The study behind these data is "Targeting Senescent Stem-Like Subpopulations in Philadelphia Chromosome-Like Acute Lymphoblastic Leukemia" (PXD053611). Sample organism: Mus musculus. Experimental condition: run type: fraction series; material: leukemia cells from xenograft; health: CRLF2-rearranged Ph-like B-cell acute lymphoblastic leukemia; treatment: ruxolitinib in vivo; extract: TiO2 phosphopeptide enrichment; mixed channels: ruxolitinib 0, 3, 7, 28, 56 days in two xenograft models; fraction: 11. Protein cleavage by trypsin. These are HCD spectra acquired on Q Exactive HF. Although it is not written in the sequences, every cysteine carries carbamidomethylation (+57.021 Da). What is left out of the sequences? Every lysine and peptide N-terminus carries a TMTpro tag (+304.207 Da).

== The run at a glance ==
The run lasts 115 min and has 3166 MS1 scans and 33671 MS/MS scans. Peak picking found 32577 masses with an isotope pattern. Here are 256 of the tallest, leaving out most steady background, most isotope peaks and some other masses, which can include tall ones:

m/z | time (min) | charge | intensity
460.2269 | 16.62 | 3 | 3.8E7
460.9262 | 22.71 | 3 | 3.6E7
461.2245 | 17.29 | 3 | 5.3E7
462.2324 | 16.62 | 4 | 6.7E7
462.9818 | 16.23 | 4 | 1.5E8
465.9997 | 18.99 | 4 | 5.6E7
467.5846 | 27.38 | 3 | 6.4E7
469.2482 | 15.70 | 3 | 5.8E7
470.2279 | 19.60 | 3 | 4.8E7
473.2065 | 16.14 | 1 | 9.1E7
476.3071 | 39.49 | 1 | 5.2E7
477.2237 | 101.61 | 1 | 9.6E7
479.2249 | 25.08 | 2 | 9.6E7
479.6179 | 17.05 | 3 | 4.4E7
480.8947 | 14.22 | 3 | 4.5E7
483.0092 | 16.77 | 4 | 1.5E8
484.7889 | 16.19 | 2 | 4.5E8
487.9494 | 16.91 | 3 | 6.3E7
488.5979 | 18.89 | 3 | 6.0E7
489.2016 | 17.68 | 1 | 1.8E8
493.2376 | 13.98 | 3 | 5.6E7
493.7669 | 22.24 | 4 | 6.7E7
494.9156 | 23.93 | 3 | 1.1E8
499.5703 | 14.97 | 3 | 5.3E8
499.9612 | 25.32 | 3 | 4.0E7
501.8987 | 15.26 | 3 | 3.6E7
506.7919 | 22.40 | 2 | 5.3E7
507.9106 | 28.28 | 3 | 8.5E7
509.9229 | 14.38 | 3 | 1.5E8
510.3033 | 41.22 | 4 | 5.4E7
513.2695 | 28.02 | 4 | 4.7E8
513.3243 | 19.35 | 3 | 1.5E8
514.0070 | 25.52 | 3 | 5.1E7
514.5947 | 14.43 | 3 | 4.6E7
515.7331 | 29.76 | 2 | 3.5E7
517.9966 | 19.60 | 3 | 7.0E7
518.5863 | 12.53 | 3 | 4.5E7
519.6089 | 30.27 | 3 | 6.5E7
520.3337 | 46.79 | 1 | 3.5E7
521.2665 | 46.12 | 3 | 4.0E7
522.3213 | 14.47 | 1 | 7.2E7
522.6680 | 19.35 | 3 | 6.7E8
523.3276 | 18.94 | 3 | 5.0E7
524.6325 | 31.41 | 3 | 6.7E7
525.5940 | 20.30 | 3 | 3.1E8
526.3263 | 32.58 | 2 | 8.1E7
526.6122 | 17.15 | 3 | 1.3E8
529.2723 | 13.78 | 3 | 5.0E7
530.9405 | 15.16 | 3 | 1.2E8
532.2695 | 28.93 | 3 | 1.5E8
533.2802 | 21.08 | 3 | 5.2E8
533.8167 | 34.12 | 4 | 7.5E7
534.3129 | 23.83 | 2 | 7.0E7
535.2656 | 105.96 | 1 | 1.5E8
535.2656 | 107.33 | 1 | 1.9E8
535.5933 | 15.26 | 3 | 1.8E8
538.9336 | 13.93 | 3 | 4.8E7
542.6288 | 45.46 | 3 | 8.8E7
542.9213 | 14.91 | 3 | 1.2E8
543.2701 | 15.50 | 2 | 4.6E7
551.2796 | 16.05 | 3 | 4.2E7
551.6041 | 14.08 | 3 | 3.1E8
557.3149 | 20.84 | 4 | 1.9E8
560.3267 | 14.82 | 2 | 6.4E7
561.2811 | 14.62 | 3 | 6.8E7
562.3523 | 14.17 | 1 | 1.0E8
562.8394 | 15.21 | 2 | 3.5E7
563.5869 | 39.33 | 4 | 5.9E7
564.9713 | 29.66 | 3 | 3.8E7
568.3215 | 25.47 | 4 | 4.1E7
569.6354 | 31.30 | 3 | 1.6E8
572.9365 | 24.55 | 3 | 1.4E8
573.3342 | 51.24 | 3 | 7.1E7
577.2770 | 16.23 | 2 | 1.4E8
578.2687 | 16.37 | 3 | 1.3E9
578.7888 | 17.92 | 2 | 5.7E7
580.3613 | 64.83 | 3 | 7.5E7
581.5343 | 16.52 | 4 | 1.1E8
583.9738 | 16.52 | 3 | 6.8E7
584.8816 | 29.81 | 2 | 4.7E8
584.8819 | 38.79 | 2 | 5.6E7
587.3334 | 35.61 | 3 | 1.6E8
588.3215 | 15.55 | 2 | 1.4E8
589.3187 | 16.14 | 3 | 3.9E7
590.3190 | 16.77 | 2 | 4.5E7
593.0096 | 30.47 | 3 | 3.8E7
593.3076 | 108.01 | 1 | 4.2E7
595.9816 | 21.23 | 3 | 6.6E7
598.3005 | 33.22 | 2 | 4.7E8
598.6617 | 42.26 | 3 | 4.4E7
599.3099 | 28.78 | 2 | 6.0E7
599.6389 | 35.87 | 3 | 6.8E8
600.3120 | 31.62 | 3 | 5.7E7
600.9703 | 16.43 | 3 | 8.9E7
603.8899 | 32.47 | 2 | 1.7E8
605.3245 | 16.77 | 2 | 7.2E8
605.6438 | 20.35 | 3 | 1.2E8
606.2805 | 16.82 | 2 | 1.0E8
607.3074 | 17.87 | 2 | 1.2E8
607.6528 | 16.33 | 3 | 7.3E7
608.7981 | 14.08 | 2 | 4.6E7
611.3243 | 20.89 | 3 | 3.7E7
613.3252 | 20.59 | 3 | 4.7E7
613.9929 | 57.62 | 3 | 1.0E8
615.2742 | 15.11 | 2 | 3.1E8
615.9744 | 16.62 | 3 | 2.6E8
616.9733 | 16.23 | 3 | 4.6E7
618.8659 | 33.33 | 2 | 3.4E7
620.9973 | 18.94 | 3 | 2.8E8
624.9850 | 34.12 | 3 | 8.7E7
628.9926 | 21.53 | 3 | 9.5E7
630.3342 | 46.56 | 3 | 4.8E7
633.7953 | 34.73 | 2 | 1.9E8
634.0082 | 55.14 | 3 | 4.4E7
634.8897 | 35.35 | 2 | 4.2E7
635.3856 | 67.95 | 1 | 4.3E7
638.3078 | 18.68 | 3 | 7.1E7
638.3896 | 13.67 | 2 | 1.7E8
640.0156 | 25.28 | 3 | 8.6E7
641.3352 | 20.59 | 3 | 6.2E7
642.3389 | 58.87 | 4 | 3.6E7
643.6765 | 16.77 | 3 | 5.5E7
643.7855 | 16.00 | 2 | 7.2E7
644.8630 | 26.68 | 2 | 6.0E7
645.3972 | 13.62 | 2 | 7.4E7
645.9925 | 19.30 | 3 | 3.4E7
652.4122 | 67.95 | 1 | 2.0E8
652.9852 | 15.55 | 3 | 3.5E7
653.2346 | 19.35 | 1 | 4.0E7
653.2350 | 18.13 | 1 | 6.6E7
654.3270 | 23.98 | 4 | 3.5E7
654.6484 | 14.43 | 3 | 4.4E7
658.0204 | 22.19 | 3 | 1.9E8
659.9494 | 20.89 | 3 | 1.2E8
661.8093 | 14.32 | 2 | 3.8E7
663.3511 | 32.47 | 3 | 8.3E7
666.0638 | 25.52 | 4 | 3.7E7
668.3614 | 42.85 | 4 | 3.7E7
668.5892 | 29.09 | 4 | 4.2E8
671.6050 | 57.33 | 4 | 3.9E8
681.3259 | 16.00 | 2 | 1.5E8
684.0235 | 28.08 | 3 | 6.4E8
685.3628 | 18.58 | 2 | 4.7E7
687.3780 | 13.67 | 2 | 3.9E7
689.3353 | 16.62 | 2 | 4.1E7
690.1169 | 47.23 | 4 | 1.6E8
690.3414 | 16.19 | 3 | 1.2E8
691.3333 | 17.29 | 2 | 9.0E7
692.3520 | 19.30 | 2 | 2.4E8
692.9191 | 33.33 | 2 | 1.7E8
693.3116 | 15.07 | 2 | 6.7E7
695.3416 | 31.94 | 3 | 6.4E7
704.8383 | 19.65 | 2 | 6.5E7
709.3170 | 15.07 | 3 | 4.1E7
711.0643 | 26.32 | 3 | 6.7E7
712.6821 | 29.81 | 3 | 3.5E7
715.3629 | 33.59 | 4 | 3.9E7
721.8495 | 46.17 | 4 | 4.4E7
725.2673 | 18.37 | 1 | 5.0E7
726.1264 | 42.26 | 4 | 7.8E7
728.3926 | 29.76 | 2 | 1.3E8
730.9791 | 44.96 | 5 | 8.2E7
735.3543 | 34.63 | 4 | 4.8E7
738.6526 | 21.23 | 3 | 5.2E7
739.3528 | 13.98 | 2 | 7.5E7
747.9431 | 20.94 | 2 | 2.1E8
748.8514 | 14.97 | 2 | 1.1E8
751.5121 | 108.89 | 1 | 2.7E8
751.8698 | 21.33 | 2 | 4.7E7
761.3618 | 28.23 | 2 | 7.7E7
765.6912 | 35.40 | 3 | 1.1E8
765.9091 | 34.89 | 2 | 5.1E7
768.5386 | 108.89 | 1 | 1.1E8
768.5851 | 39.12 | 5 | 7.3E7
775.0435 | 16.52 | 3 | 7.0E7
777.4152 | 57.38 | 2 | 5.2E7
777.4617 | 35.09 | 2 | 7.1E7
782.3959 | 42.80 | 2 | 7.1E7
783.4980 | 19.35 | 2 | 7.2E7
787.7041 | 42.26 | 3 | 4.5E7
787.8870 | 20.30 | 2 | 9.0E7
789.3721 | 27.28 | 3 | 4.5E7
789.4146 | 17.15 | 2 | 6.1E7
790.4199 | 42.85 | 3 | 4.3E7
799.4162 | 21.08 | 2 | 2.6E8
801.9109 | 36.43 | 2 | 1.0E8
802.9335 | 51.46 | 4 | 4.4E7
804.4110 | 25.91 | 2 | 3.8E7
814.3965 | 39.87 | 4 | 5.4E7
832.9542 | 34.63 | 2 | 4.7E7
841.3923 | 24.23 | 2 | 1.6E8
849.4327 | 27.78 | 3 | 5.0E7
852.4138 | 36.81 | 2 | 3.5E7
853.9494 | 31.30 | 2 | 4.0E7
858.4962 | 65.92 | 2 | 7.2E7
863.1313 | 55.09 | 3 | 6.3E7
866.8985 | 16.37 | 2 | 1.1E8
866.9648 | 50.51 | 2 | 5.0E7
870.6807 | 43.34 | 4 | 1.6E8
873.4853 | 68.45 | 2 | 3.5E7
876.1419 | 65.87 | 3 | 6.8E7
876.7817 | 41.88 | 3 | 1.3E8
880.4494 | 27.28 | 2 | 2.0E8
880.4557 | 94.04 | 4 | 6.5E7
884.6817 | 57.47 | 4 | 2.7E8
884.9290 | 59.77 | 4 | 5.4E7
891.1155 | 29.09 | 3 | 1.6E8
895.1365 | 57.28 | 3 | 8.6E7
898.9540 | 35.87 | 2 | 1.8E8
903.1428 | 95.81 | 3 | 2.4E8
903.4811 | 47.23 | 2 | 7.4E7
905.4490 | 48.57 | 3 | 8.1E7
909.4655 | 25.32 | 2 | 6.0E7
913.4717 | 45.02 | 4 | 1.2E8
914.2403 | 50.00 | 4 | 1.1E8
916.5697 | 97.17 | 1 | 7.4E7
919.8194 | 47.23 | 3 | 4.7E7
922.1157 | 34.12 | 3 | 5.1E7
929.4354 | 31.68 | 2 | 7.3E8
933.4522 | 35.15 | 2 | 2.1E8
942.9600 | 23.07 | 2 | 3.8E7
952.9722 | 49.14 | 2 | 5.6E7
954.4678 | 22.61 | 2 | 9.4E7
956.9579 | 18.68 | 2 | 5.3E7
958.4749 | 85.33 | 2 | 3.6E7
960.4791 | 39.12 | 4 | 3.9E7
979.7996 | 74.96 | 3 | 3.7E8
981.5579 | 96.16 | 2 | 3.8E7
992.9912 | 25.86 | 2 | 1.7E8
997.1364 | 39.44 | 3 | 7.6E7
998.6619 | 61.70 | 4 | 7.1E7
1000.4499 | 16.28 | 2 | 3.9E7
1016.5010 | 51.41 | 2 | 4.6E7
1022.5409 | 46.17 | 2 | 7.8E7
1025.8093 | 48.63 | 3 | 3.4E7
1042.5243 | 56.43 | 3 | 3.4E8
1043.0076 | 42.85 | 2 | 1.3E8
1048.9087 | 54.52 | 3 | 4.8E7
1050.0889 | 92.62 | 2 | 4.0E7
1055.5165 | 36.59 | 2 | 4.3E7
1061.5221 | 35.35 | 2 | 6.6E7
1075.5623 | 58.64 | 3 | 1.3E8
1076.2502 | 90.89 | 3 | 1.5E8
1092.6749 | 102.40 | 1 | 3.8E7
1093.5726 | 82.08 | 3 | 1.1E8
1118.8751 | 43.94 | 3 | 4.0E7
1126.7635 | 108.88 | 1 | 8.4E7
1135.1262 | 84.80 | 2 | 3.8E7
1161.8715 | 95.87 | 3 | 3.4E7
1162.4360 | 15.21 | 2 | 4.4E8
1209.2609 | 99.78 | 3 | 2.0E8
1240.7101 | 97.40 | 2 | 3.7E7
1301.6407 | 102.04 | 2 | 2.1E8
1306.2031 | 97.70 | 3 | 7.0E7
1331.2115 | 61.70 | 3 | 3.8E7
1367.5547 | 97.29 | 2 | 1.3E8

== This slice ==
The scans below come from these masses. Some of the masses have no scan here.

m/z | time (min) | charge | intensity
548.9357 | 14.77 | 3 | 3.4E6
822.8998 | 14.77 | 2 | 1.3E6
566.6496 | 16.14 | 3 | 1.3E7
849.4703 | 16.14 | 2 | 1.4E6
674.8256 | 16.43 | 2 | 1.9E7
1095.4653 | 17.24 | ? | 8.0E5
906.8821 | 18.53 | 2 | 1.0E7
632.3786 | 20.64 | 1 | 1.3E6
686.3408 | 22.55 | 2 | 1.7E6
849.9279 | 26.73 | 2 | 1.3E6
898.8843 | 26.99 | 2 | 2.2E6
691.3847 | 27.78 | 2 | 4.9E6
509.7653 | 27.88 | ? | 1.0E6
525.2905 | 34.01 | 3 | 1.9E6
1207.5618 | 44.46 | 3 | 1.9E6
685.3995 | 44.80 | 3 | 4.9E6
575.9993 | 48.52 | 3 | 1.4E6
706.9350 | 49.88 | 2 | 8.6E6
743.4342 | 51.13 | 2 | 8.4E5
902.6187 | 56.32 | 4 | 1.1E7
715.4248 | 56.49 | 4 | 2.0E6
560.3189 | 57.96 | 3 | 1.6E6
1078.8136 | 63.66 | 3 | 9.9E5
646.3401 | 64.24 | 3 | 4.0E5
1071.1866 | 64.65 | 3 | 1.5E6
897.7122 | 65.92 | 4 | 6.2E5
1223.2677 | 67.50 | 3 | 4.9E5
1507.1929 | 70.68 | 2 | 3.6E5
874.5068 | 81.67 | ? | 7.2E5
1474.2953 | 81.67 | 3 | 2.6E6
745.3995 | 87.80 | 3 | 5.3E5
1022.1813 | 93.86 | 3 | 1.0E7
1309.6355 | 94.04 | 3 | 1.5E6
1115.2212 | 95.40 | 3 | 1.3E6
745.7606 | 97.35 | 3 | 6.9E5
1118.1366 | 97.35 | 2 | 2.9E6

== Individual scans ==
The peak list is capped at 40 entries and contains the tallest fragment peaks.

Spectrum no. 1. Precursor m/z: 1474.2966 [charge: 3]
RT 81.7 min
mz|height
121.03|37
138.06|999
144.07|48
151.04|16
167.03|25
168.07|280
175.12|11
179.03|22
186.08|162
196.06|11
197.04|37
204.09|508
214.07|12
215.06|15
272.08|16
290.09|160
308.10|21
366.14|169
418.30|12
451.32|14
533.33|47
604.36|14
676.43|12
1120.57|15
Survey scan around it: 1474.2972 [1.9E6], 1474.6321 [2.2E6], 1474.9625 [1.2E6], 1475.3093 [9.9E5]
Ion assignments: nothing assigned
Potential peptides: not identified

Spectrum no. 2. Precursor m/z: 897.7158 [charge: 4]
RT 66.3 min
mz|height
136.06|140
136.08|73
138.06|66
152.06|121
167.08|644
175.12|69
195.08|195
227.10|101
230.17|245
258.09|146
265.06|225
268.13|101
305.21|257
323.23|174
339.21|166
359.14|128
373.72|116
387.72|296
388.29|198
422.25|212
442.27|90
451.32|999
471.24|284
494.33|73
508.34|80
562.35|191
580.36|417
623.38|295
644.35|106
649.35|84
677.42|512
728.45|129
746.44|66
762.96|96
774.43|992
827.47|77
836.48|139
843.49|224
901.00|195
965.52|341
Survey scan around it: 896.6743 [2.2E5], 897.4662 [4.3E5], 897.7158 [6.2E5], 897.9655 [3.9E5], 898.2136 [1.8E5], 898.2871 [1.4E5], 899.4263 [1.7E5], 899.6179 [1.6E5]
Ion assignments: 451.32 is y1; 677.42 is y3; 580.36 is y2; 965.52 is b11(2+); 623.38 is b5(2+); 471.24 is y5(2+); 305.21 is tag ion; 265.06 is internal PS(+79.97); 843.49 is y5-H3PO4; 422.25 is y5-H3PO4(2+); 901.00 is b10(2+); 562.35 is y2-H2O; 339.21 is y3(2+); 258.09 is internal PC; 836.48 is b9(2+); 728.45 is b7(2+); 359.14 is internal PCT; 373.72 is y4-H3PO4(2+); 227.10 is internal EP; 762.96 is b8-H2O(2+); 442.27 is b1; 827.47 is b9-H2O(2+); 494.33 is b3(2+); 746.44 is y4-H3PO4
Potential peptides:
1. HIKEEPLSEEEPCTSTAVPS(+79.97)PEK selected as M+1 - very strong

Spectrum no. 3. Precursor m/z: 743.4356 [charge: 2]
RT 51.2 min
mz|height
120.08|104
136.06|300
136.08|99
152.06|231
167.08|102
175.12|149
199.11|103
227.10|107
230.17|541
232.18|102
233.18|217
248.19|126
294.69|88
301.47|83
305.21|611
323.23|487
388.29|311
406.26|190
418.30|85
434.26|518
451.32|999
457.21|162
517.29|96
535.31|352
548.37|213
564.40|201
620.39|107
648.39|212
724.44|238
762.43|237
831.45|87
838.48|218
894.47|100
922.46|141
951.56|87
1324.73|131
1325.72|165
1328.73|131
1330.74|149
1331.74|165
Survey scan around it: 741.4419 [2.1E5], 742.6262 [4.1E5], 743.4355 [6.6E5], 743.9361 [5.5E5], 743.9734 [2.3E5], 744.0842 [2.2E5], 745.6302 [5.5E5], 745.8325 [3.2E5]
Ion assignments: 451.32 is y1; 305.21 is tag ion; 434.26 is b1; 535.31 is b2; 724.44 is y3; 762.43 is b4; 838.48 is y4; 648.39 is b3; 564.40 is y2; 406.26 is a1; 922.46 is b5; 620.39 is a3; 894.47 is a5; 517.29 is b2-H2O; 951.56 is y5
Potential peptides:
1. ETINCLK - very strong

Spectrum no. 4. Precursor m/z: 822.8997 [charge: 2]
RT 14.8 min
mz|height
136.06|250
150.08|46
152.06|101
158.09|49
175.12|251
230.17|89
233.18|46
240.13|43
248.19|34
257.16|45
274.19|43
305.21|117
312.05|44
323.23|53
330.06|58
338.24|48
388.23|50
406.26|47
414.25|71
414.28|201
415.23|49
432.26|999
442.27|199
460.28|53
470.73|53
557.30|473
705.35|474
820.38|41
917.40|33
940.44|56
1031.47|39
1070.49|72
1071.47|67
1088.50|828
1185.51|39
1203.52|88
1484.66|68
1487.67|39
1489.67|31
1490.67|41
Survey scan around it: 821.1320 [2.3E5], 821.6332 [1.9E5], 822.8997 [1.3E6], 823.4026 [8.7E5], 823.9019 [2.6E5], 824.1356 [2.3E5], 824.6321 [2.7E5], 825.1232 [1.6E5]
Ion assignments: 432.26 is y4; 1088.50 is y11; 705.35 is y7; 557.30 is b2; 175.12 is y1; 414.28 is a1; 442.27 is b1; 305.21 is tag ion; 1203.52 is y12; 1070.49 is y11-H2O; 414.25 is y4-H2O; 1071.47 is y11-NH3; 940.44 is b6; 470.73 is b6(2+); 158.09 is y1-NH3; 415.23 is y4-NH3; 257.16 is y2-NH3; 274.19 is y2; 820.38 is y8; 1185.51 is y12-H2O; 1031.47 is y10; 917.40 is y9-NH3
Potential peptides:
1. HN(+0.98)GPNDASDGTVR - very strong

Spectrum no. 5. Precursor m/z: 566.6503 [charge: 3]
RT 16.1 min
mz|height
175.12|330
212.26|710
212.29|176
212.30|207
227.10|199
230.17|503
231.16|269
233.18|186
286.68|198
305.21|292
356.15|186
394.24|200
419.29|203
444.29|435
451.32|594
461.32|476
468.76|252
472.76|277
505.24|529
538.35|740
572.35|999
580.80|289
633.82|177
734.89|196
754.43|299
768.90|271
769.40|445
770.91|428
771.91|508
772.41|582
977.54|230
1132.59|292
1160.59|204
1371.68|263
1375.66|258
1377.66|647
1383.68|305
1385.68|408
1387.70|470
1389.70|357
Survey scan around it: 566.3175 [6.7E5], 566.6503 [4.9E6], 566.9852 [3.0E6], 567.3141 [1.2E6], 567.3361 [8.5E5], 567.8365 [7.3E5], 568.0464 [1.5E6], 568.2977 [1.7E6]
Ion assignments: 572.35 is b2-NH3; 538.35 is y2; 451.32 is y1; 461.32 is b1; 754.43 is y4; 305.21 is tag ion; 1132.59 is a7; 580.80 is b7(2+); 472.76 is b5(2+); 231.16 is b1(2+); 1160.59 is b7; 286.68 is b2-NH3(2+); 356.15 is internal PEE
Potential peptides:
1. RQPEESESK - very strong

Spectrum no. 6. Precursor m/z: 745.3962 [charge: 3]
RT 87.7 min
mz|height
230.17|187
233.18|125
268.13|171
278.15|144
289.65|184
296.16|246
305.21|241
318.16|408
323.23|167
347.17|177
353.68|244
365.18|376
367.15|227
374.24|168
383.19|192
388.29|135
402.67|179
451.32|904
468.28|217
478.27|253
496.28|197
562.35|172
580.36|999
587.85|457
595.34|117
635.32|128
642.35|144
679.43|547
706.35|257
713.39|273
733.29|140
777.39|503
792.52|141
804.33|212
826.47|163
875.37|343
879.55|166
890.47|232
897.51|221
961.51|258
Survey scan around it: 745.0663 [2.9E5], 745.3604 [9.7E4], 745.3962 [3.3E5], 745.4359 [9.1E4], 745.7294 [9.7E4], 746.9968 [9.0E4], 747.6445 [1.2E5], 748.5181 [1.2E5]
Ion assignments: nothing assigned
Potential peptides: unknown

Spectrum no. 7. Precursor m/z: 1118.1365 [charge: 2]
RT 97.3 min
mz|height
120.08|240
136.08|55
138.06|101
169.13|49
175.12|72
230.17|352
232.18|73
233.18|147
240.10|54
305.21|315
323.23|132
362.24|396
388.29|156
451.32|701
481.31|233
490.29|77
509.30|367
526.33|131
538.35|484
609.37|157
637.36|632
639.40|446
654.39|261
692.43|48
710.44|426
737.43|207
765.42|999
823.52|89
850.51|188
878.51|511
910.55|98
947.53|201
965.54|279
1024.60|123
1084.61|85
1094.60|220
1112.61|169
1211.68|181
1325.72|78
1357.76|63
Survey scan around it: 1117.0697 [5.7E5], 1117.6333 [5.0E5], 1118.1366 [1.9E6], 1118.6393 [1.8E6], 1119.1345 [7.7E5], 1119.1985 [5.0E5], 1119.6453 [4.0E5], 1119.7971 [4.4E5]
Ion assignments: 765.42 is b4; 451.32 is y1; 637.36 is b3; 878.51 is b5; 538.35 is y2; 639.40 is y3; 710.44 is y4; 362.24 is b1; 509.30 is b2; 305.21 is tag ion; 965.54 is b6; 120.08 is immonium F; 481.31 is a2; 1094.60 is b7-H2O; 737.43 is a4; 947.53 is b6-H2O; 850.51 is a5; 1211.68 is b8; 1112.61 is b7; 609.37 is a3; 1024.60 is y7; 910.55 is y6; 823.52 is y5; 1084.61 is a7; 1325.72 is b9; 1357.76 is y10; 692.43 is y4-H2O
Potential peptides:
1. GFQQISFVNSIATSK - very strong

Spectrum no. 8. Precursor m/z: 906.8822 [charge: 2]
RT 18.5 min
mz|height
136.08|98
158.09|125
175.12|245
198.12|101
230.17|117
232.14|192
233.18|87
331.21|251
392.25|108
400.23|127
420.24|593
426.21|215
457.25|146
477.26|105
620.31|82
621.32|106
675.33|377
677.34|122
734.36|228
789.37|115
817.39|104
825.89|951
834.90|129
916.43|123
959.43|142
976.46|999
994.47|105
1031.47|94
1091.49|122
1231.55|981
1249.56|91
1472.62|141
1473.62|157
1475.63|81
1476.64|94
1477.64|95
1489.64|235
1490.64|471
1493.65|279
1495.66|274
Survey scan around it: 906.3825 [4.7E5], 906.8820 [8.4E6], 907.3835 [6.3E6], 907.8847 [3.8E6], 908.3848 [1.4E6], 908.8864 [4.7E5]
Ion assignments: 976.46 is y10-H3PO4; 420.24 is b1; 675.33 is b4-CH4SO; 331.21 is y3; 175.12 is y1; 734.36 is y8-H3PO4; 232.14 is y2; 457.25 is y5-H3PO4; 400.23 is y4-H3PO4; 158.09 is y1-NH3; 677.34 is y7-H3PO4; 1091.49 is y11-H3PO4; 789.37 is b5-CH4SO; 392.25 is a1; 477.26 is b2; 136.08 is immonium Y; 1031.47 is b8-CH4SO; 620.31 is y6-H3PO4
Potential peptides:
1. DGM(+15.99)DNQGGYGS(+79.97)VGR - very strong

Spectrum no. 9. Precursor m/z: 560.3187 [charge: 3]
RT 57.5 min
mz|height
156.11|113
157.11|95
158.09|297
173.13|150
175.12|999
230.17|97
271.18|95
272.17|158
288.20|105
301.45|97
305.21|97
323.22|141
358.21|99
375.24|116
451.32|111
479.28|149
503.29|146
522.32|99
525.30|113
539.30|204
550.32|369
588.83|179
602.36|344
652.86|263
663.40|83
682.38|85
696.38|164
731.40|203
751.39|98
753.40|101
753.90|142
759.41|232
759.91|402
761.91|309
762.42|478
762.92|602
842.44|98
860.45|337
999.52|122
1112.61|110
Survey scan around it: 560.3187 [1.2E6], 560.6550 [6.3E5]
Ion assignments: 175.12 is y1; 550.32 is b3; 602.36 is y5; 860.45 is y7; 158.09 is y1-NH3; 652.86 is b9(2+); 539.30 is b7(2+); 731.40 is y6; 588.83 is b8(2+); 696.38 is b10(2+); 479.28 is b2; 503.29 is y4; 999.52 is y8-NH3; 375.24 is y3; 1112.61 is y9-NH3; 288.20 is y2; 358.21 is y3-NH3; 522.32 is a3; 842.44 is y7-H2O; 305.21 is tag ion; 157.11 is y1-H2O; 271.18 is y2-NH3; 663.40 is b4
Potential peptides:
1. SSALREEVQSLR - very strong

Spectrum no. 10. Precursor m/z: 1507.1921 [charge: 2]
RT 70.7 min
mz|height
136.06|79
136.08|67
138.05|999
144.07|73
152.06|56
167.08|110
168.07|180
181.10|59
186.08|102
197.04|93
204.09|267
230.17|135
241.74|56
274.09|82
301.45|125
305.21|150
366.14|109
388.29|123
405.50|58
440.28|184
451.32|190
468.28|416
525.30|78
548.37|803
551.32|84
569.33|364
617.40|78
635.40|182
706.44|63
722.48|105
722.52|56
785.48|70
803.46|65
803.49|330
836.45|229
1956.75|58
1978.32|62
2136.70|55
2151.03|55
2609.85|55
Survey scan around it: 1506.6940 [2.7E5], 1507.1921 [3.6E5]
Ion assignments: 548.37 is y2; 468.28 is b1; 569.33 is b2; 803.49 is y5; 836.45 is b5-H3PO4; 451.32 is y1; 440.28 is a1; 635.40 is y3; 305.21 is tag ion; 551.32 is b2-H2O; 617.40 is y3-H2O; 785.48 is y5-H2O; 136.08 is immonium Y; 706.44 is y4
Potential peptides:
1. YTPTS(+79.97)PSYSPSSPEYT(+79.97)PASPK selected as M+1 - weak
2. YTPTSPSYS(+79.97)PSSPEYT(+79.97)PASPK selected as M+1 - very weak
3. YTPT(+79.97)SPSYSPSSPEYT(+79.97)PASPK selected as M+1 - very weak
4. YTPTSPSYSPSS(+79.97)PEYT(+79.97)PASPK selected as M+1 - very weak
The fragments leave the site open.

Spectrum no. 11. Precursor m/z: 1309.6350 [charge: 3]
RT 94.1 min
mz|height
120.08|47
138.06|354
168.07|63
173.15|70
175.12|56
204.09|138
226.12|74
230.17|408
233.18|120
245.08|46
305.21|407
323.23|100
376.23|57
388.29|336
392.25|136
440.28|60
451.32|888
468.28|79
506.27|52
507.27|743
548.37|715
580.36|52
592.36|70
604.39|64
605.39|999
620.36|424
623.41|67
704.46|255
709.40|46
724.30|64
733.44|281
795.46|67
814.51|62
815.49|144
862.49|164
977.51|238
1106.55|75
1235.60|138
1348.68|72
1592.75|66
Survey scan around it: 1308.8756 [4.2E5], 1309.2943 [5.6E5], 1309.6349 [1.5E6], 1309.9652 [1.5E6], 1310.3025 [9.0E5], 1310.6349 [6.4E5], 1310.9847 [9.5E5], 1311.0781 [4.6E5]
Ion assignments: 605.39 is y3; 451.32 is y1; 507.27 is b2; 548.37 is y2; 620.36 is b3; 305.21 is tag ion; 733.44 is b4; 704.46 is y4; 977.51 is b6; 862.49 is b5; 815.49 is y5-NH3; 1235.60 is b8; 392.25 is b1; 1106.55 is b7; 1348.68 is b9; 592.36 is a3; 1592.75 is b11; 245.08 is internal ED
Potential peptides:
1. SDLIEDEELEDTGKGS(+79.97)EDEWEQVGPK - moderate
2. SDLIEDEELEDT(+79.97)GKGSEDEWEQVGPK - very weak
The fragments leave the site open.

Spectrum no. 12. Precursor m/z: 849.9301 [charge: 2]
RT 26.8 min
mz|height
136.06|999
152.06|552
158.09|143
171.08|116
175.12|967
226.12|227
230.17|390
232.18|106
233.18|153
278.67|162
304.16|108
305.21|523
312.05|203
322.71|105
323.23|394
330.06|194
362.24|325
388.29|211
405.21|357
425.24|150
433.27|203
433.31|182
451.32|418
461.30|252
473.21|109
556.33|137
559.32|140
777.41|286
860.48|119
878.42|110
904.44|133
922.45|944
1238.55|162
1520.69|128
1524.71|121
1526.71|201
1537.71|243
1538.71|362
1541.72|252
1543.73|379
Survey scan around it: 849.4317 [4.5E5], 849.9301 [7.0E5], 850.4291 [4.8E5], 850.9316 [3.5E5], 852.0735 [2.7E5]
Ion assignments: 175.12 is y1; 922.45 is y8; 305.21 is tag ion; 405.21 is y3; 362.24 is b1; 777.41 is b5; 461.30 is b2; 433.31 is a2; 1238.55 is y11; 158.09 is y1-NH3; 904.44 is y8-H2O; 304.16 is y2
Potential peptides:
1. GVSNDTSSLETER - very strong

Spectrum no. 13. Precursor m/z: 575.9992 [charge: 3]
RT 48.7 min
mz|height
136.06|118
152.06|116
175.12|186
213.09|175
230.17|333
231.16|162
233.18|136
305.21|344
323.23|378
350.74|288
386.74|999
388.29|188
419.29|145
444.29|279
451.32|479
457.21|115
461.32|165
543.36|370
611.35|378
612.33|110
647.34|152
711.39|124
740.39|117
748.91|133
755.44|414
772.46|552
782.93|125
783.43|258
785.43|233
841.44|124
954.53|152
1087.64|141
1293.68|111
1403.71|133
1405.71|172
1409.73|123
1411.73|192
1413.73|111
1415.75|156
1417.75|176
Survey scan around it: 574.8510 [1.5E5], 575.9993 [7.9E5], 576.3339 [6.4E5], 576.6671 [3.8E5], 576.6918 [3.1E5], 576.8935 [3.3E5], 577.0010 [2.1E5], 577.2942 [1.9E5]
Ion assignments: 386.74 is b4(2+); 772.46 is b4; 451.32 is y1; 755.44 is b4-NH3; 611.35 is y2; 543.36 is b2-NH3; 305.21 is tag ion; 213.09 is internal PD; 461.32 is b1; 231.16 is b1(2+); 954.53 is y5; 841.44 is y4; 740.39 is y3
Potential peptides:
1. RVPDITECK - very strong

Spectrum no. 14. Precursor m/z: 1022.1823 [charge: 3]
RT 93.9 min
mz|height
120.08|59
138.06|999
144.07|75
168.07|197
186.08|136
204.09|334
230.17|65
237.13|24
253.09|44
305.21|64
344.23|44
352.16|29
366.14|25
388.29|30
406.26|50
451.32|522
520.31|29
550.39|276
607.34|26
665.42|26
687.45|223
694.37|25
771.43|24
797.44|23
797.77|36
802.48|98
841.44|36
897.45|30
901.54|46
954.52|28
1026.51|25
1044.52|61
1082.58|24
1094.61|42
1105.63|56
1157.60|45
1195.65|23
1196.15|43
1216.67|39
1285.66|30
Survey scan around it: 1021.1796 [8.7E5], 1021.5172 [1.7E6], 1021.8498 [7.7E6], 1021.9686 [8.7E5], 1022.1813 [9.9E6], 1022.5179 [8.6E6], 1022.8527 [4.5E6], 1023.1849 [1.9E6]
Ion assignments: nothing assigned
Potential peptides: unidentified

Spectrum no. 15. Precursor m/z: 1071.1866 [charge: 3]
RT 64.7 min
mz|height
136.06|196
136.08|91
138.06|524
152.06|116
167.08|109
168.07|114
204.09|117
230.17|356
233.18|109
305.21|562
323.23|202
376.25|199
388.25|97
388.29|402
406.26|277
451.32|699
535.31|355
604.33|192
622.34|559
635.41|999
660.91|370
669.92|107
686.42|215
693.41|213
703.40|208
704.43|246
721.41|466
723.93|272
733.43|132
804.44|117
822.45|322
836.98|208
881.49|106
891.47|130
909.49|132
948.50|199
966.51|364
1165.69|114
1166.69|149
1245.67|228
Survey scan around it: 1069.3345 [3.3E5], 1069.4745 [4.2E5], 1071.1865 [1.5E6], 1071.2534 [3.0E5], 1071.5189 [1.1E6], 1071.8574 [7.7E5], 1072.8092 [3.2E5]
Ion assignments: 635.41 is y3; 451.32 is y1; 305.21 is tag ion; 622.34 is b3; 721.41 is b4; 660.91 is y7-H3PO4(2+); 966.51 is b7; 535.31 is b2; 822.45 is b5; 406.26 is b1; 704.43 is y4-H3PO4; 1245.67 is b10-H3PO4; 693.41 is a4; 703.40 is b4-H2O; 948.50 is b7-H2O; 604.33 is b3-H2O; 909.49 is b6; 891.47 is b6-H2O; 804.44 is b5-H2O; 881.49 is a6
Potential peptides:
1. TESVTSGPLS(+79.97)PEGS(+79.97)PSKS(+79.97)PSK - strong

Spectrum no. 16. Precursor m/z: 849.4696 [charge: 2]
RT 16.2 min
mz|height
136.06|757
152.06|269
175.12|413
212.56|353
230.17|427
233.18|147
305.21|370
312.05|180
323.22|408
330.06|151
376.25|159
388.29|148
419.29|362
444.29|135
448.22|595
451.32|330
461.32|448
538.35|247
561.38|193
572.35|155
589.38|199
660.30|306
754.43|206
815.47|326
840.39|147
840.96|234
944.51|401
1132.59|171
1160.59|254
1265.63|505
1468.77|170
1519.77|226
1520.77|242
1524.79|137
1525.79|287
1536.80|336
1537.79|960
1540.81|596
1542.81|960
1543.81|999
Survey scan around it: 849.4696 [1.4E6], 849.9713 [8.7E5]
The same neutral mass as scan 5, at another charge and at about the same time. Shared peaks include scan 5's b1, b7, y1, y2 and y4.
Ion assignments: 461.32 is b1; 944.51 is b5; 305.21 is tag ion; 451.32 is y1; 815.47 is b4; 1160.59 is b7; 538.35 is y2; 840.96 is parent-NH3(2+); 754.43 is y4; 589.38 is b2; 561.38 is a2; 1132.59 is a7; 572.35 is b2-NH3
Potential peptides:
1. RQPEESESK - very strong

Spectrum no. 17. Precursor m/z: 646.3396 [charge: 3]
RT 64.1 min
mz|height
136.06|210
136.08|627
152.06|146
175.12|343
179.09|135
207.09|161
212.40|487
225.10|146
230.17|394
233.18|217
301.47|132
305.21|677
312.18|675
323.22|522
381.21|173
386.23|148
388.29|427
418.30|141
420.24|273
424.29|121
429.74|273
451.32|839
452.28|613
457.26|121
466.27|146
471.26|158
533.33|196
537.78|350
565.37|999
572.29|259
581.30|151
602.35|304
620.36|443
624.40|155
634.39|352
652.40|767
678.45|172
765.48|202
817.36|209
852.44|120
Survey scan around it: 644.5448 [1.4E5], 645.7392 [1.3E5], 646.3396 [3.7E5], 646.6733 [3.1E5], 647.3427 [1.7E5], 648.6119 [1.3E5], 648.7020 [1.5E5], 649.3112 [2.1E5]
Ion assignments: 565.37 is b2; 451.32 is y1; 652.40 is b3; 305.21 is tag ion; 452.28 is b1; 634.39 is b3-H2O; 537.78 is b7-H3PO4(2+); 429.74 is b5-H3PO4(2+); 765.48 is y4; 678.45 is y3; 624.40 is a3; 581.30 is b8-H3PO4(2+); 386.23 is b4-H2O(2+); 424.29 is a1
Potential peptides:
1. FLSHS(+79.97)TDSLNK - weak
2. FLS(+79.97)HSTDSLNK - weak
The fragments leave the site open.

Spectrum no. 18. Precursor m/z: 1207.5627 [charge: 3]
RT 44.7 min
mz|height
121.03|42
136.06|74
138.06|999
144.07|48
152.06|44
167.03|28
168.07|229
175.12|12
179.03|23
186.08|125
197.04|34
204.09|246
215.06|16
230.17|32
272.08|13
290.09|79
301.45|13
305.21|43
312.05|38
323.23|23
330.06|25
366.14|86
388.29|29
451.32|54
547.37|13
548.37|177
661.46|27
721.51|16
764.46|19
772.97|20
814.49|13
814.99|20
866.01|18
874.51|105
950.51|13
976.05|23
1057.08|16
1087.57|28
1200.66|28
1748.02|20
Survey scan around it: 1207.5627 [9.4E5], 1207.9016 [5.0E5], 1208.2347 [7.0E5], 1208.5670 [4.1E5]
Ion assignments: 138.06 is ox HexNAc fragment; 204.09 is ox HexNAc; 168.07 is ox HexNAc-2H2O; 548.37 is y2; 186.08 is ox HexNAc-H2O; 874.51 is Y1(2+); 366.14 is ox HexHexNAc; 290.09 is ox NeuGc-H2O; 451.32 is y1; 144.07 is ox HexNAc fragment; 305.21 is tag ion; 661.46 is y3; 976.05 is Y2(2+); 1748.02 is Y1; 772.97 is Y0(2+); 1057.08 is Y3(2+)
Potential peptides:
1. NN(+2074.71)LTHLPK selected as M+1 - strong

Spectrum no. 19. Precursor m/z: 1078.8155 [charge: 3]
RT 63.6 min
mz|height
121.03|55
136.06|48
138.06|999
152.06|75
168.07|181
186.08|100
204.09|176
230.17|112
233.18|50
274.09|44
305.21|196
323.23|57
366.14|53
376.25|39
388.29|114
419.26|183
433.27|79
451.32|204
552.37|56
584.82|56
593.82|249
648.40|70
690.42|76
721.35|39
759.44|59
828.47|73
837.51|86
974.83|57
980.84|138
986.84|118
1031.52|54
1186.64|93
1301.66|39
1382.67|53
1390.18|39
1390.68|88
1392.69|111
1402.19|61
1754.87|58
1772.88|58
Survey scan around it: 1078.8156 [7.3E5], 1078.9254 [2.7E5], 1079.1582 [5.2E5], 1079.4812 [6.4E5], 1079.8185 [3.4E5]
Ion assignments: 593.82 is y7(2+); 451.32 is y1; 305.21 is tag ion; 419.26 is y4(2+); 1186.64 is y7; 837.51 is y4; 433.27 is b1; 690.42 is b3; 759.44 is b4-H3PO4; 552.37 is y2; 584.82 is y7-H2O(2+); 1301.66 is y8
Potential peptides:
1. QTRS(+79.97)S(+79.97)GS(+79.97)ETEQVVDFSDRETK - very weak
2. QTRS(+79.97)S(+79.97)GSET(+79.97)EQVVDFSDRETK - very weak
3. QTRS(+79.97)SGS(+79.97)ET(+79.97)EQVVDFSDRETK - very weak
4. QTRSS(+79.97)GS(+79.97)ET(+79.97)EQVVDFSDRETK - very weak
The fragments leave the site open.

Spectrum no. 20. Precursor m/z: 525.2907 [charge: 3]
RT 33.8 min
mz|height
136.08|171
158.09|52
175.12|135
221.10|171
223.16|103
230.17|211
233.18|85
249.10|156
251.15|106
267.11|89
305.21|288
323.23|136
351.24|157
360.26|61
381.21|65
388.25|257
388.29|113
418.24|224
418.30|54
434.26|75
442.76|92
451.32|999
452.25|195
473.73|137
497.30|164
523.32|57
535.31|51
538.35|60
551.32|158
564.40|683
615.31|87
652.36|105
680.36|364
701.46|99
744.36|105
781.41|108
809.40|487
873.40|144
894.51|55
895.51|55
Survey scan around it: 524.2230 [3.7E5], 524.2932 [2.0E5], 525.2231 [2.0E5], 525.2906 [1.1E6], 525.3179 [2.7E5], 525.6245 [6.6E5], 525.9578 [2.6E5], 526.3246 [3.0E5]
Ion assignments: 451.32 is y1; 564.40 is y2; 809.40 is b4-CH4SO; 680.36 is b3-CH4SO; 305.21 is tag ion; 452.25 is b1; 136.08 is immonium Y; 551.32 is b2-CH4SO; 351.24 is y3(2+); 873.40 is b4; 744.36 is b3; 701.46 is y3; 615.31 is b2
Potential peptides:
1. M(+15.99)YEEHLK - very strong

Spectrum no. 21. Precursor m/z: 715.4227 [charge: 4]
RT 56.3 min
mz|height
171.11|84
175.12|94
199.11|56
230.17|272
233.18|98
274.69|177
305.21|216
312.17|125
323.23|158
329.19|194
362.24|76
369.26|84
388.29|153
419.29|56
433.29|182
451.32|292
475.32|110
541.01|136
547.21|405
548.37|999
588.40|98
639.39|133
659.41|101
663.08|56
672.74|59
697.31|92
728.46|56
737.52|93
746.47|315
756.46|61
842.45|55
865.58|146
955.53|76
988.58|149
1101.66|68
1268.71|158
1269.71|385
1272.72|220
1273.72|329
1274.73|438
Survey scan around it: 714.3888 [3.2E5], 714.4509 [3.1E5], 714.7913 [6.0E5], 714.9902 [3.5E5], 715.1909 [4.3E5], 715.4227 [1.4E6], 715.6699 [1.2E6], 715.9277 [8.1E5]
Ion assignments: 548.37 is y2; 1269.71 is y9-H3PO4; 746.47 is y4; 451.32 is y1; 305.21 is tag ion; 433.29 is b2(2+); 274.69 is y2(2+); 865.58 is b2; 541.01 is b6(3+); 659.41 is internal PKE; 737.52 is b1; 369.26 is b1(2+); 171.11 is internal PT-CO; 756.46 is internal PPKE; 728.46 is y4-H2O; 199.11 is internal PT
Potential peptides:
1. KQPPKEPS(+79.97)EVPTPK - strong

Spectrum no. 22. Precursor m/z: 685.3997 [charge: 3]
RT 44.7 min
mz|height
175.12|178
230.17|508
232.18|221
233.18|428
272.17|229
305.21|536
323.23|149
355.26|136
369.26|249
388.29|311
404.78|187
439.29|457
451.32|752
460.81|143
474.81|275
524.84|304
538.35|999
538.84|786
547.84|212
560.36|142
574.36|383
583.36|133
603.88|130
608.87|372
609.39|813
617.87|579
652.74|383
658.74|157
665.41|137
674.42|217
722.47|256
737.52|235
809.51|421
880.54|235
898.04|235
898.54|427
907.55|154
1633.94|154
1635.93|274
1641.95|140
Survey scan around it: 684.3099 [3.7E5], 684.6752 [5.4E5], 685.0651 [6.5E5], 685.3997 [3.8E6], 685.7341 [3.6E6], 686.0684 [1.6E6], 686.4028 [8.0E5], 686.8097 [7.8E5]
Ion assignments: 538.35 is y2; 609.39 is y3; 538.84 is b5-H3PO4(2+); 451.32 is y1; 617.87 is b7-H3PO4(2+); 305.21 is tag ion; 439.29 is b3-H3PO4(2+); 809.51 is y5; 574.36 is b6-H3PO4(2+); 652.74 is parent-H3PO4(3+); 474.81 is b4-H3PO4(2+); 722.47 is y4; 369.26 is b1(2+); 737.52 is b1; 880.54 is y6; 674.42 is b8-H3PO4(2+); 404.78 is b2(2+)
Potential peptides:
1. KAS(+79.97)AQASLASK - very strong

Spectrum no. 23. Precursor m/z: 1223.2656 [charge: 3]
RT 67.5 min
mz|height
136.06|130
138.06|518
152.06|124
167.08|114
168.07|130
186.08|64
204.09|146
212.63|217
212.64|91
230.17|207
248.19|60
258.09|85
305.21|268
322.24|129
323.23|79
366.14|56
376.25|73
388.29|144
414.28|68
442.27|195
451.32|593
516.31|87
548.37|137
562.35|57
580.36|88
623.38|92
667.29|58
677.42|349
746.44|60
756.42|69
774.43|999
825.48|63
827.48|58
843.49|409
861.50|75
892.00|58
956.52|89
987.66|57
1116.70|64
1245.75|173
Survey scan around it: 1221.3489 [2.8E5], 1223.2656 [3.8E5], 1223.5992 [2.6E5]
Ion assignments: 451.32 is y1; 843.49 is y5-H3PO4; 677.42 is y3; 305.21 is tag ion; 442.27 is b1; 1245.75 is b5; 623.38 is b5(2+); 956.52 is b11-H3PO4(2+); 580.36 is y2; 414.28 is a1; 1116.70 is b4; 746.44 is y4-H3PO4; 892.00 is b10-H3PO4(2+); 827.48 is b9-H3PO4(2+); 987.66 is b3; 562.35 is y2-H2O
Potential peptides:
1. HIKEEPLS(+79.97)EEEPCTSTAVPS(+79.97)PEK selected as M+1 - strong
2. HIKEEPLS(+79.97)EEEPCTS(+79.97)TAVPSPEK selected as M+1 - very weak
The fragments leave the site open.

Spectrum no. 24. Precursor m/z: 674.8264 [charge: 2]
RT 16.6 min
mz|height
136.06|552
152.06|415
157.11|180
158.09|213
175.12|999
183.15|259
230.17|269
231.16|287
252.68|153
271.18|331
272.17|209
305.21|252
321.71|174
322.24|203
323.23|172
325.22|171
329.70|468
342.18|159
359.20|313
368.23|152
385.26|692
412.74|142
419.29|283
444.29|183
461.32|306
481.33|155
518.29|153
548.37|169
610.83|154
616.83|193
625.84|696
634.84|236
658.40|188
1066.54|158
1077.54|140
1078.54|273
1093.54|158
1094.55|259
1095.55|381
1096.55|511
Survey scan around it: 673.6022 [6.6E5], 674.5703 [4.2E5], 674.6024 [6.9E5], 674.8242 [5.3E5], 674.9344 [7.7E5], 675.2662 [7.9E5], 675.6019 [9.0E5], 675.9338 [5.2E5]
Ion assignments: 175.12 is y1; 625.84 is parent-H3PO4(2+); 359.20 is y3; 305.21 is tag ion; 158.09 is y1-NH3; 157.11 is y1-H2O; 342.18 is y3-NH3; 518.29 is b3-H3PO4
Potential peptides:
1. SGS(+79.97)ISSSPSR - weak
2. S(+79.97)GSISSSPSR - very weak
3. SGSIS(+79.97)SSPSR - very weak
The fragments leave the site open.

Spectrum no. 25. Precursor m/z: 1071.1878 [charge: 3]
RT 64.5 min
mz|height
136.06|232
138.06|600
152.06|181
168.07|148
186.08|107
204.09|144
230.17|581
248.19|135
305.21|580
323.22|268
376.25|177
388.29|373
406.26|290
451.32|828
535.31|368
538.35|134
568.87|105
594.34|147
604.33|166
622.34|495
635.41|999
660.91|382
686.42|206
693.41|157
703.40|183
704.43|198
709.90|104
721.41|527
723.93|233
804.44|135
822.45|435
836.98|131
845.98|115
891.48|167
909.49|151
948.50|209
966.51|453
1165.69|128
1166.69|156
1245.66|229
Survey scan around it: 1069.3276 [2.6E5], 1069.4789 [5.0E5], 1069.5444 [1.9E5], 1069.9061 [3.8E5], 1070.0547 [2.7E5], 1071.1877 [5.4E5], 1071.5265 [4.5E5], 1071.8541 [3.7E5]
The same precursor as scan 15 and at about the same time. The peaks in common include that scan's b2, b3, b4, b5, b6, b7, y1 and y3.
Ion assignments: 635.41 is y3; 451.32 is y1; 305.21 is tag ion; 721.41 is b4; 622.34 is b3; 966.51 is b7; 822.45 is b5; 660.91 is y7-H3PO4(2+); 535.31 is b2; 406.26 is b1; 1245.66 is b10-H3PO4; 948.50 is b7-H2O; 704.43 is y4-H3PO4; 703.40 is b4-H2O; 891.48 is b6-H2O; 604.33 is b3-H2O; 693.41 is a4; 909.49 is b6; 594.34 is a3; 804.44 is b5-H2O; 538.35 is y2; 568.87 is y5-H3PO4(2+); 709.90 is y7(2+)
Potential peptides:
1. TESVTSGPLS(+79.97)PEGS(+79.97)PSKS(+79.97)PSK - very strong

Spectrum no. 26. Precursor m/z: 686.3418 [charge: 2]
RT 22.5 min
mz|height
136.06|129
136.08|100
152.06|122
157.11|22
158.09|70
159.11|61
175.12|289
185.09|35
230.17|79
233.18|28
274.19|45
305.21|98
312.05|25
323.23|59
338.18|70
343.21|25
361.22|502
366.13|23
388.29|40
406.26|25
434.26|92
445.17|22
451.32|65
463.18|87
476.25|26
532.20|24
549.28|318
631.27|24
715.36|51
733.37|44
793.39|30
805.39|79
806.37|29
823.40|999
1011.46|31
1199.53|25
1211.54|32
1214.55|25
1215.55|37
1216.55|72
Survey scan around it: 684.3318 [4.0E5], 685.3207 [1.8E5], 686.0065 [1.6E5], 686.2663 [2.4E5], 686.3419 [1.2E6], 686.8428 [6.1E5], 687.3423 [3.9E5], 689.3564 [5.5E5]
Ion assignments: 823.40 is y7; 361.22 is y3; 549.28 is b2; 175.12 is y1; 136.08 is immonium Y; 305.21 is tag ion; 434.26 is b1; 463.18 is internal DPSY; 805.39 is y7-H2O; 158.09 is y1-NH3; 715.36 is b4-H2O; 274.19 is y2; 733.37 is b4; 185.09 is internal PS; 1011.46 is b6; 806.37 is y7-NH3; 476.25 is y4; 406.26 is a1; 343.21 is y3-H2O; 366.13 is internal SYD; 157.11 is y1-H2O
Potential peptides:
1. EDPSYDSVR - very strong

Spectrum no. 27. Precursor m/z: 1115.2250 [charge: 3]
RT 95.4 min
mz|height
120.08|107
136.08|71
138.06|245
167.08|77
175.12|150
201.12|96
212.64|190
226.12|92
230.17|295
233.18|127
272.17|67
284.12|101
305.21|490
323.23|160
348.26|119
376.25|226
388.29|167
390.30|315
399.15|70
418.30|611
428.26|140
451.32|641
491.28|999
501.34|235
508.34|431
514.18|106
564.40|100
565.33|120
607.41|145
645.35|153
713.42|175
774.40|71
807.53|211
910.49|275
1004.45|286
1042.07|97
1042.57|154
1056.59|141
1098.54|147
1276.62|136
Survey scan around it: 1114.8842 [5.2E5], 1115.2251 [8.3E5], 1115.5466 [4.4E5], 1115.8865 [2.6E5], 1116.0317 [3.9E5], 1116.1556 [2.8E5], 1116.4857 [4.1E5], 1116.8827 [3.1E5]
Ion assignments: 451.32 is y1; 418.30 is b1; 305.21 is tag ion; 508.34 is y2; 390.30 is a1; 501.34 is b2-CH4SO; 807.53 is y5; 713.42 is b4-CH4SO; 1042.57 is y17(2+) M+1; 607.41 is y3; 565.33 is b2; 284.12 is internal EPG; 1042.07 is y17(2+)
Potential peptides:
1. IM(+15.99)PDSNDS(+79.97)PPAEREPGEVVDSLVGK selected as M+1 - weak
2. IM(+15.99)PDS(+79.97)NDSPPAEREPGEVVDSLVGK selected as M+1 - very weak
The fragments leave the site open.

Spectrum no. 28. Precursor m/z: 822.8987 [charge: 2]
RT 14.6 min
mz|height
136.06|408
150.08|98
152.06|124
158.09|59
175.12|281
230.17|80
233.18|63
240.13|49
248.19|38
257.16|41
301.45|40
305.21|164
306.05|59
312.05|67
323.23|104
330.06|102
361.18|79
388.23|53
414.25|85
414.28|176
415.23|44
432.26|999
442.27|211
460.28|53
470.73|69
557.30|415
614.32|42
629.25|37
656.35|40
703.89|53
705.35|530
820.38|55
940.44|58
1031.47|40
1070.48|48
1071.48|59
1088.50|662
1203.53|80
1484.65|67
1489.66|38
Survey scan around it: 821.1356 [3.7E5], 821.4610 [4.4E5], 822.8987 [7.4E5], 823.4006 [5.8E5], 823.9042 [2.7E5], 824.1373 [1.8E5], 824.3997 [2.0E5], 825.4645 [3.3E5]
The same precursor as scan 4 and at about the same time. Shared peaks include scan 4's b6(2+), y1, y4, y7, y8, y10, y11 and y12.
Ion assignments: 432.26 is y4; 1088.50 is y11; 705.35 is y7; 557.30 is b2; 175.12 is y1; 442.27 is b1; 414.28 is a1; 305.21 is tag ion; 414.25 is y4-H2O; 1203.53 is y12; 470.73 is b6(2+); 158.09 is y1-NH3; 1071.48 is y11-NH3; 940.44 is b6; 820.38 is y8; 1070.48 is y11-H2O; 415.23 is y4-NH3; 614.32 is b3; 257.16 is y2-NH3; 1031.47 is y10
Potential peptides:
1. HN(+0.98)GPNDASDGTVR - very strong

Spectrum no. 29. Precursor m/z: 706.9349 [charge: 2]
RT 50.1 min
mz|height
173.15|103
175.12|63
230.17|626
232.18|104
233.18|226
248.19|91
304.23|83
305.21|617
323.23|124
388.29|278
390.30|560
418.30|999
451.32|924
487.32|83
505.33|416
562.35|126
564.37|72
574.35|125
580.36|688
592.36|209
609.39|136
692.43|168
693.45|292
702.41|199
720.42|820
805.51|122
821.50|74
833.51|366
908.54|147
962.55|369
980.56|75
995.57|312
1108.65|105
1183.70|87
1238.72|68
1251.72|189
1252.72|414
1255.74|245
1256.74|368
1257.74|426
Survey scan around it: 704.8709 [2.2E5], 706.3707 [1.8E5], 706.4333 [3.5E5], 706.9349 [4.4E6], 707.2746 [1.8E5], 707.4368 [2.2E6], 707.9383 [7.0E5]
Ion assignments: 418.30 is b1; 451.32 is y1; 720.42 is b4; 580.36 is y2; 305.21 is tag ion; 390.30 is a1; 505.33 is b2; 962.55 is b6; 833.51 is b5; 995.57 is y6; 693.45 is y3; 592.36 is b3; 702.41 is b4-H2O; 692.43 is a4; 908.54 is y5; 562.35 is y2-H2O; 574.35 is b3-H2O; 805.51 is a5; 487.32 is b2-H2O; 821.50 is y4; 564.37 is a3
Potential peptides:
1. LSSQIEK - moderate

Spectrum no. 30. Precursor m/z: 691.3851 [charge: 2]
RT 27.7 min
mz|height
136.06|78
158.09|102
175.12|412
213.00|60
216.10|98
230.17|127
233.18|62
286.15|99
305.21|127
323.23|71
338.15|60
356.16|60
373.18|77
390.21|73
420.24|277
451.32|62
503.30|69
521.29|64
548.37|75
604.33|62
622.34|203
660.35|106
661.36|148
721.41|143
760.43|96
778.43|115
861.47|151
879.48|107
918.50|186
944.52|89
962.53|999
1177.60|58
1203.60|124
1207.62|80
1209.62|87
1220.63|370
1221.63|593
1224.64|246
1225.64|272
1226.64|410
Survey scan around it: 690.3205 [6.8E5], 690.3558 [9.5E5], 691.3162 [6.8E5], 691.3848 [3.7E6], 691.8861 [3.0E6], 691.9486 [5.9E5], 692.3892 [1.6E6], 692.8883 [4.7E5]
Ion assignments: 962.53 is y9; 175.12 is y1; 420.24 is b1; 622.34 is b3; 661.36 is y6; 721.41 is b4; 305.21 is tag ion; 778.43 is b5; 879.48 is b6; 158.09 is y1-NH3; 286.15 is y2-NH3; 216.10 is internal SQ; 760.43 is y7; 944.52 is y9-H2O; 373.18 is y3-NH3; 390.21 is y3; 503.30 is y4; 521.29 is b2; 604.33 is b3-H2O
Potential peptides:
1. DTTVGTLSQR - very strong

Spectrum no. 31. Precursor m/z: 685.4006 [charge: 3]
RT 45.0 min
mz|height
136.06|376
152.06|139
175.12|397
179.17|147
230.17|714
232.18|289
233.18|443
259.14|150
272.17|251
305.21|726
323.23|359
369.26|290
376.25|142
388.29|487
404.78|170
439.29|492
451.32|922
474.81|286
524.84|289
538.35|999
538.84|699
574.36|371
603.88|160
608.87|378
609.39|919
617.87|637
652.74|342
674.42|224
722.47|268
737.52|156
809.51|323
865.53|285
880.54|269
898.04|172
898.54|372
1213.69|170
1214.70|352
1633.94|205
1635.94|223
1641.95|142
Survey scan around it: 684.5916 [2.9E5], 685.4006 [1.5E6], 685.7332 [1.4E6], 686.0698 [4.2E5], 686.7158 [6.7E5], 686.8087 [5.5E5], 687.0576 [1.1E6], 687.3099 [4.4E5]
The same precursor as scan 22 and at about the same time. The peaks in common include that scan's b1(2+), b2(2+), y1, y2, y3, y4, y5 and y6.
Ion assignments: 538.35 is y2; 451.32 is y1; 609.39 is y3; 305.21 is tag ion; 538.84 is b5-H3PO4(2+); 617.87 is b7-H3PO4(2+); 439.29 is b3-H3PO4(2+); 574.36 is b6-H3PO4(2+); 652.74 is parent-H3PO4(3+); 809.51 is y5; 369.26 is b1(2+); 474.81 is b4-H3PO4(2+); 880.54 is y6; 722.47 is y4; 674.42 is b8-H3PO4(2+); 404.78 is b2(2+); 737.52 is b1
Potential peptides:
1. KAS(+79.97)AQASLASK - very strong

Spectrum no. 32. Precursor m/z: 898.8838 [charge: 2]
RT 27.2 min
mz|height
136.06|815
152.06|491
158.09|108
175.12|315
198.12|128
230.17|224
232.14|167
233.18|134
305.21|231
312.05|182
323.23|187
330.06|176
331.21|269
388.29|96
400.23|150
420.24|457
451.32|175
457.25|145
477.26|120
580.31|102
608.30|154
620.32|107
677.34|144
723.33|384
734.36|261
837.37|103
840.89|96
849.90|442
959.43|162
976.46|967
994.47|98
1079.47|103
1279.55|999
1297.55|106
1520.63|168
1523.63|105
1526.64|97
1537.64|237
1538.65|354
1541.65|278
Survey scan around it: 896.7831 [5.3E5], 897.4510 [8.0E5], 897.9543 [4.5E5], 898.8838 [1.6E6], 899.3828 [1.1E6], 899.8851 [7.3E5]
Against scan 8, this peptide measures about 16.00 Da lighter. The peaks in common include that scan's b1, b2, y1, y2 and y3.
Ion assignments: 1279.55 is y13-H3PO4; 976.46 is y10-H3PO4; 420.24 is b1; 849.90 is parent-H3PO4(2+); 723.33 is b4; 175.12 is y1; 331.21 is y3; 734.36 is y8-H3PO4; 305.21 is tag ion; 232.14 is y2; 608.30 is b3; 400.23 is y4-H3PO4; 457.25 is y5-H3PO4; 677.34 is y7-H3PO4; 477.26 is b2; 158.09 is y1-NH3; 620.32 is y6-H3PO4; 1079.47 is b8; 837.37 is b5; 580.31 is a3
Potential peptides:
1. DGMDNQGGYGS(+79.97)VGR - very strong

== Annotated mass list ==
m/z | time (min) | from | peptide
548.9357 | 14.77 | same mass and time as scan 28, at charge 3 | HN(+0.98)GPNDASDGTVR
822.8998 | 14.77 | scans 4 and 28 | HN(+0.98)GPNDASDGTVR
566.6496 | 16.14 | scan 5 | RQPEESESK
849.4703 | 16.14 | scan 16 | RQPEESESK
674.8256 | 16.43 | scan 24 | SGS(+79.97)ISSSPSR (site uncertain)
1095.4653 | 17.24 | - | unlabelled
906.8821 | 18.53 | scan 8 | DGM(+15.99)DNQGGYGS(+79.97)VGR
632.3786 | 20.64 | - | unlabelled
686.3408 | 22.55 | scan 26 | EDPSYDSVR
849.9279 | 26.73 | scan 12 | GVSNDTSSLETER
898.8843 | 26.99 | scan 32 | DGMDNQGGYGS(+79.97)VGR
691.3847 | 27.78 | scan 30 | DTTVGTLSQR
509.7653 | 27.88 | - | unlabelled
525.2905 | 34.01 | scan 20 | M(+15.99)YEEHLK
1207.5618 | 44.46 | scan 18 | NN(+2074.71)LTHLPK selected as M+1
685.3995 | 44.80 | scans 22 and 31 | KAS(+79.97)AQASLASK
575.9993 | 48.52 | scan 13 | RVPDITECK
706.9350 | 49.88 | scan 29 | LSSQIEK (uncertain)
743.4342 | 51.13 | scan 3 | ETINCLK
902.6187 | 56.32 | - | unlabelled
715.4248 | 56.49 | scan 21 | KQPPKEPS(+79.97)EVPTPK
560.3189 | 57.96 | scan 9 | SSALREEVQSLR
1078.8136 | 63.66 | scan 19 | QTRS(+79.97)S(+79.97)GS(+79.97)ETEQVVDFSDRETK (only a guess)
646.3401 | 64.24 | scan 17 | FLSHS(+79.97)TDSLNK (site uncertain)
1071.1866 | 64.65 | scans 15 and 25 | TESVTSGPLS(+79.97)PEGS(+79.97)PSKS(+79.97)PSK
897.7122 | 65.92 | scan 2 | HIKEEPLSEEEPCTSTAVPS(+79.97)PEK selected as M+1
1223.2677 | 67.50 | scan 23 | HIKEEPLS(+79.97)EEEPCTSTAVPS(+79.97)PEK selected as M+1 (site uncertain)
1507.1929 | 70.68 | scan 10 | YTPTS(+79.97)PSYSPSSPEYT(+79.97)PASPK selected as M+1 (only a guess)
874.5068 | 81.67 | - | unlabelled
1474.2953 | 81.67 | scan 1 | unlabelled
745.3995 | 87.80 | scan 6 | unlabelled
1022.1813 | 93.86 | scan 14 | unlabelled
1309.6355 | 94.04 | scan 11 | SDLIEDEELEDTGKGS(+79.97)EDEWEQVGPK (site uncertain)
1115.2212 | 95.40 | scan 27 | IM(+15.99)PDSNDS(+79.97)PPAEREPGEVVDSLVGK selected as M+1 (site uncertain)
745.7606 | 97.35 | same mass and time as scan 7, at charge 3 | GFQQISFVNSIATSK
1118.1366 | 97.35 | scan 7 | GFQQISFVNSIATSK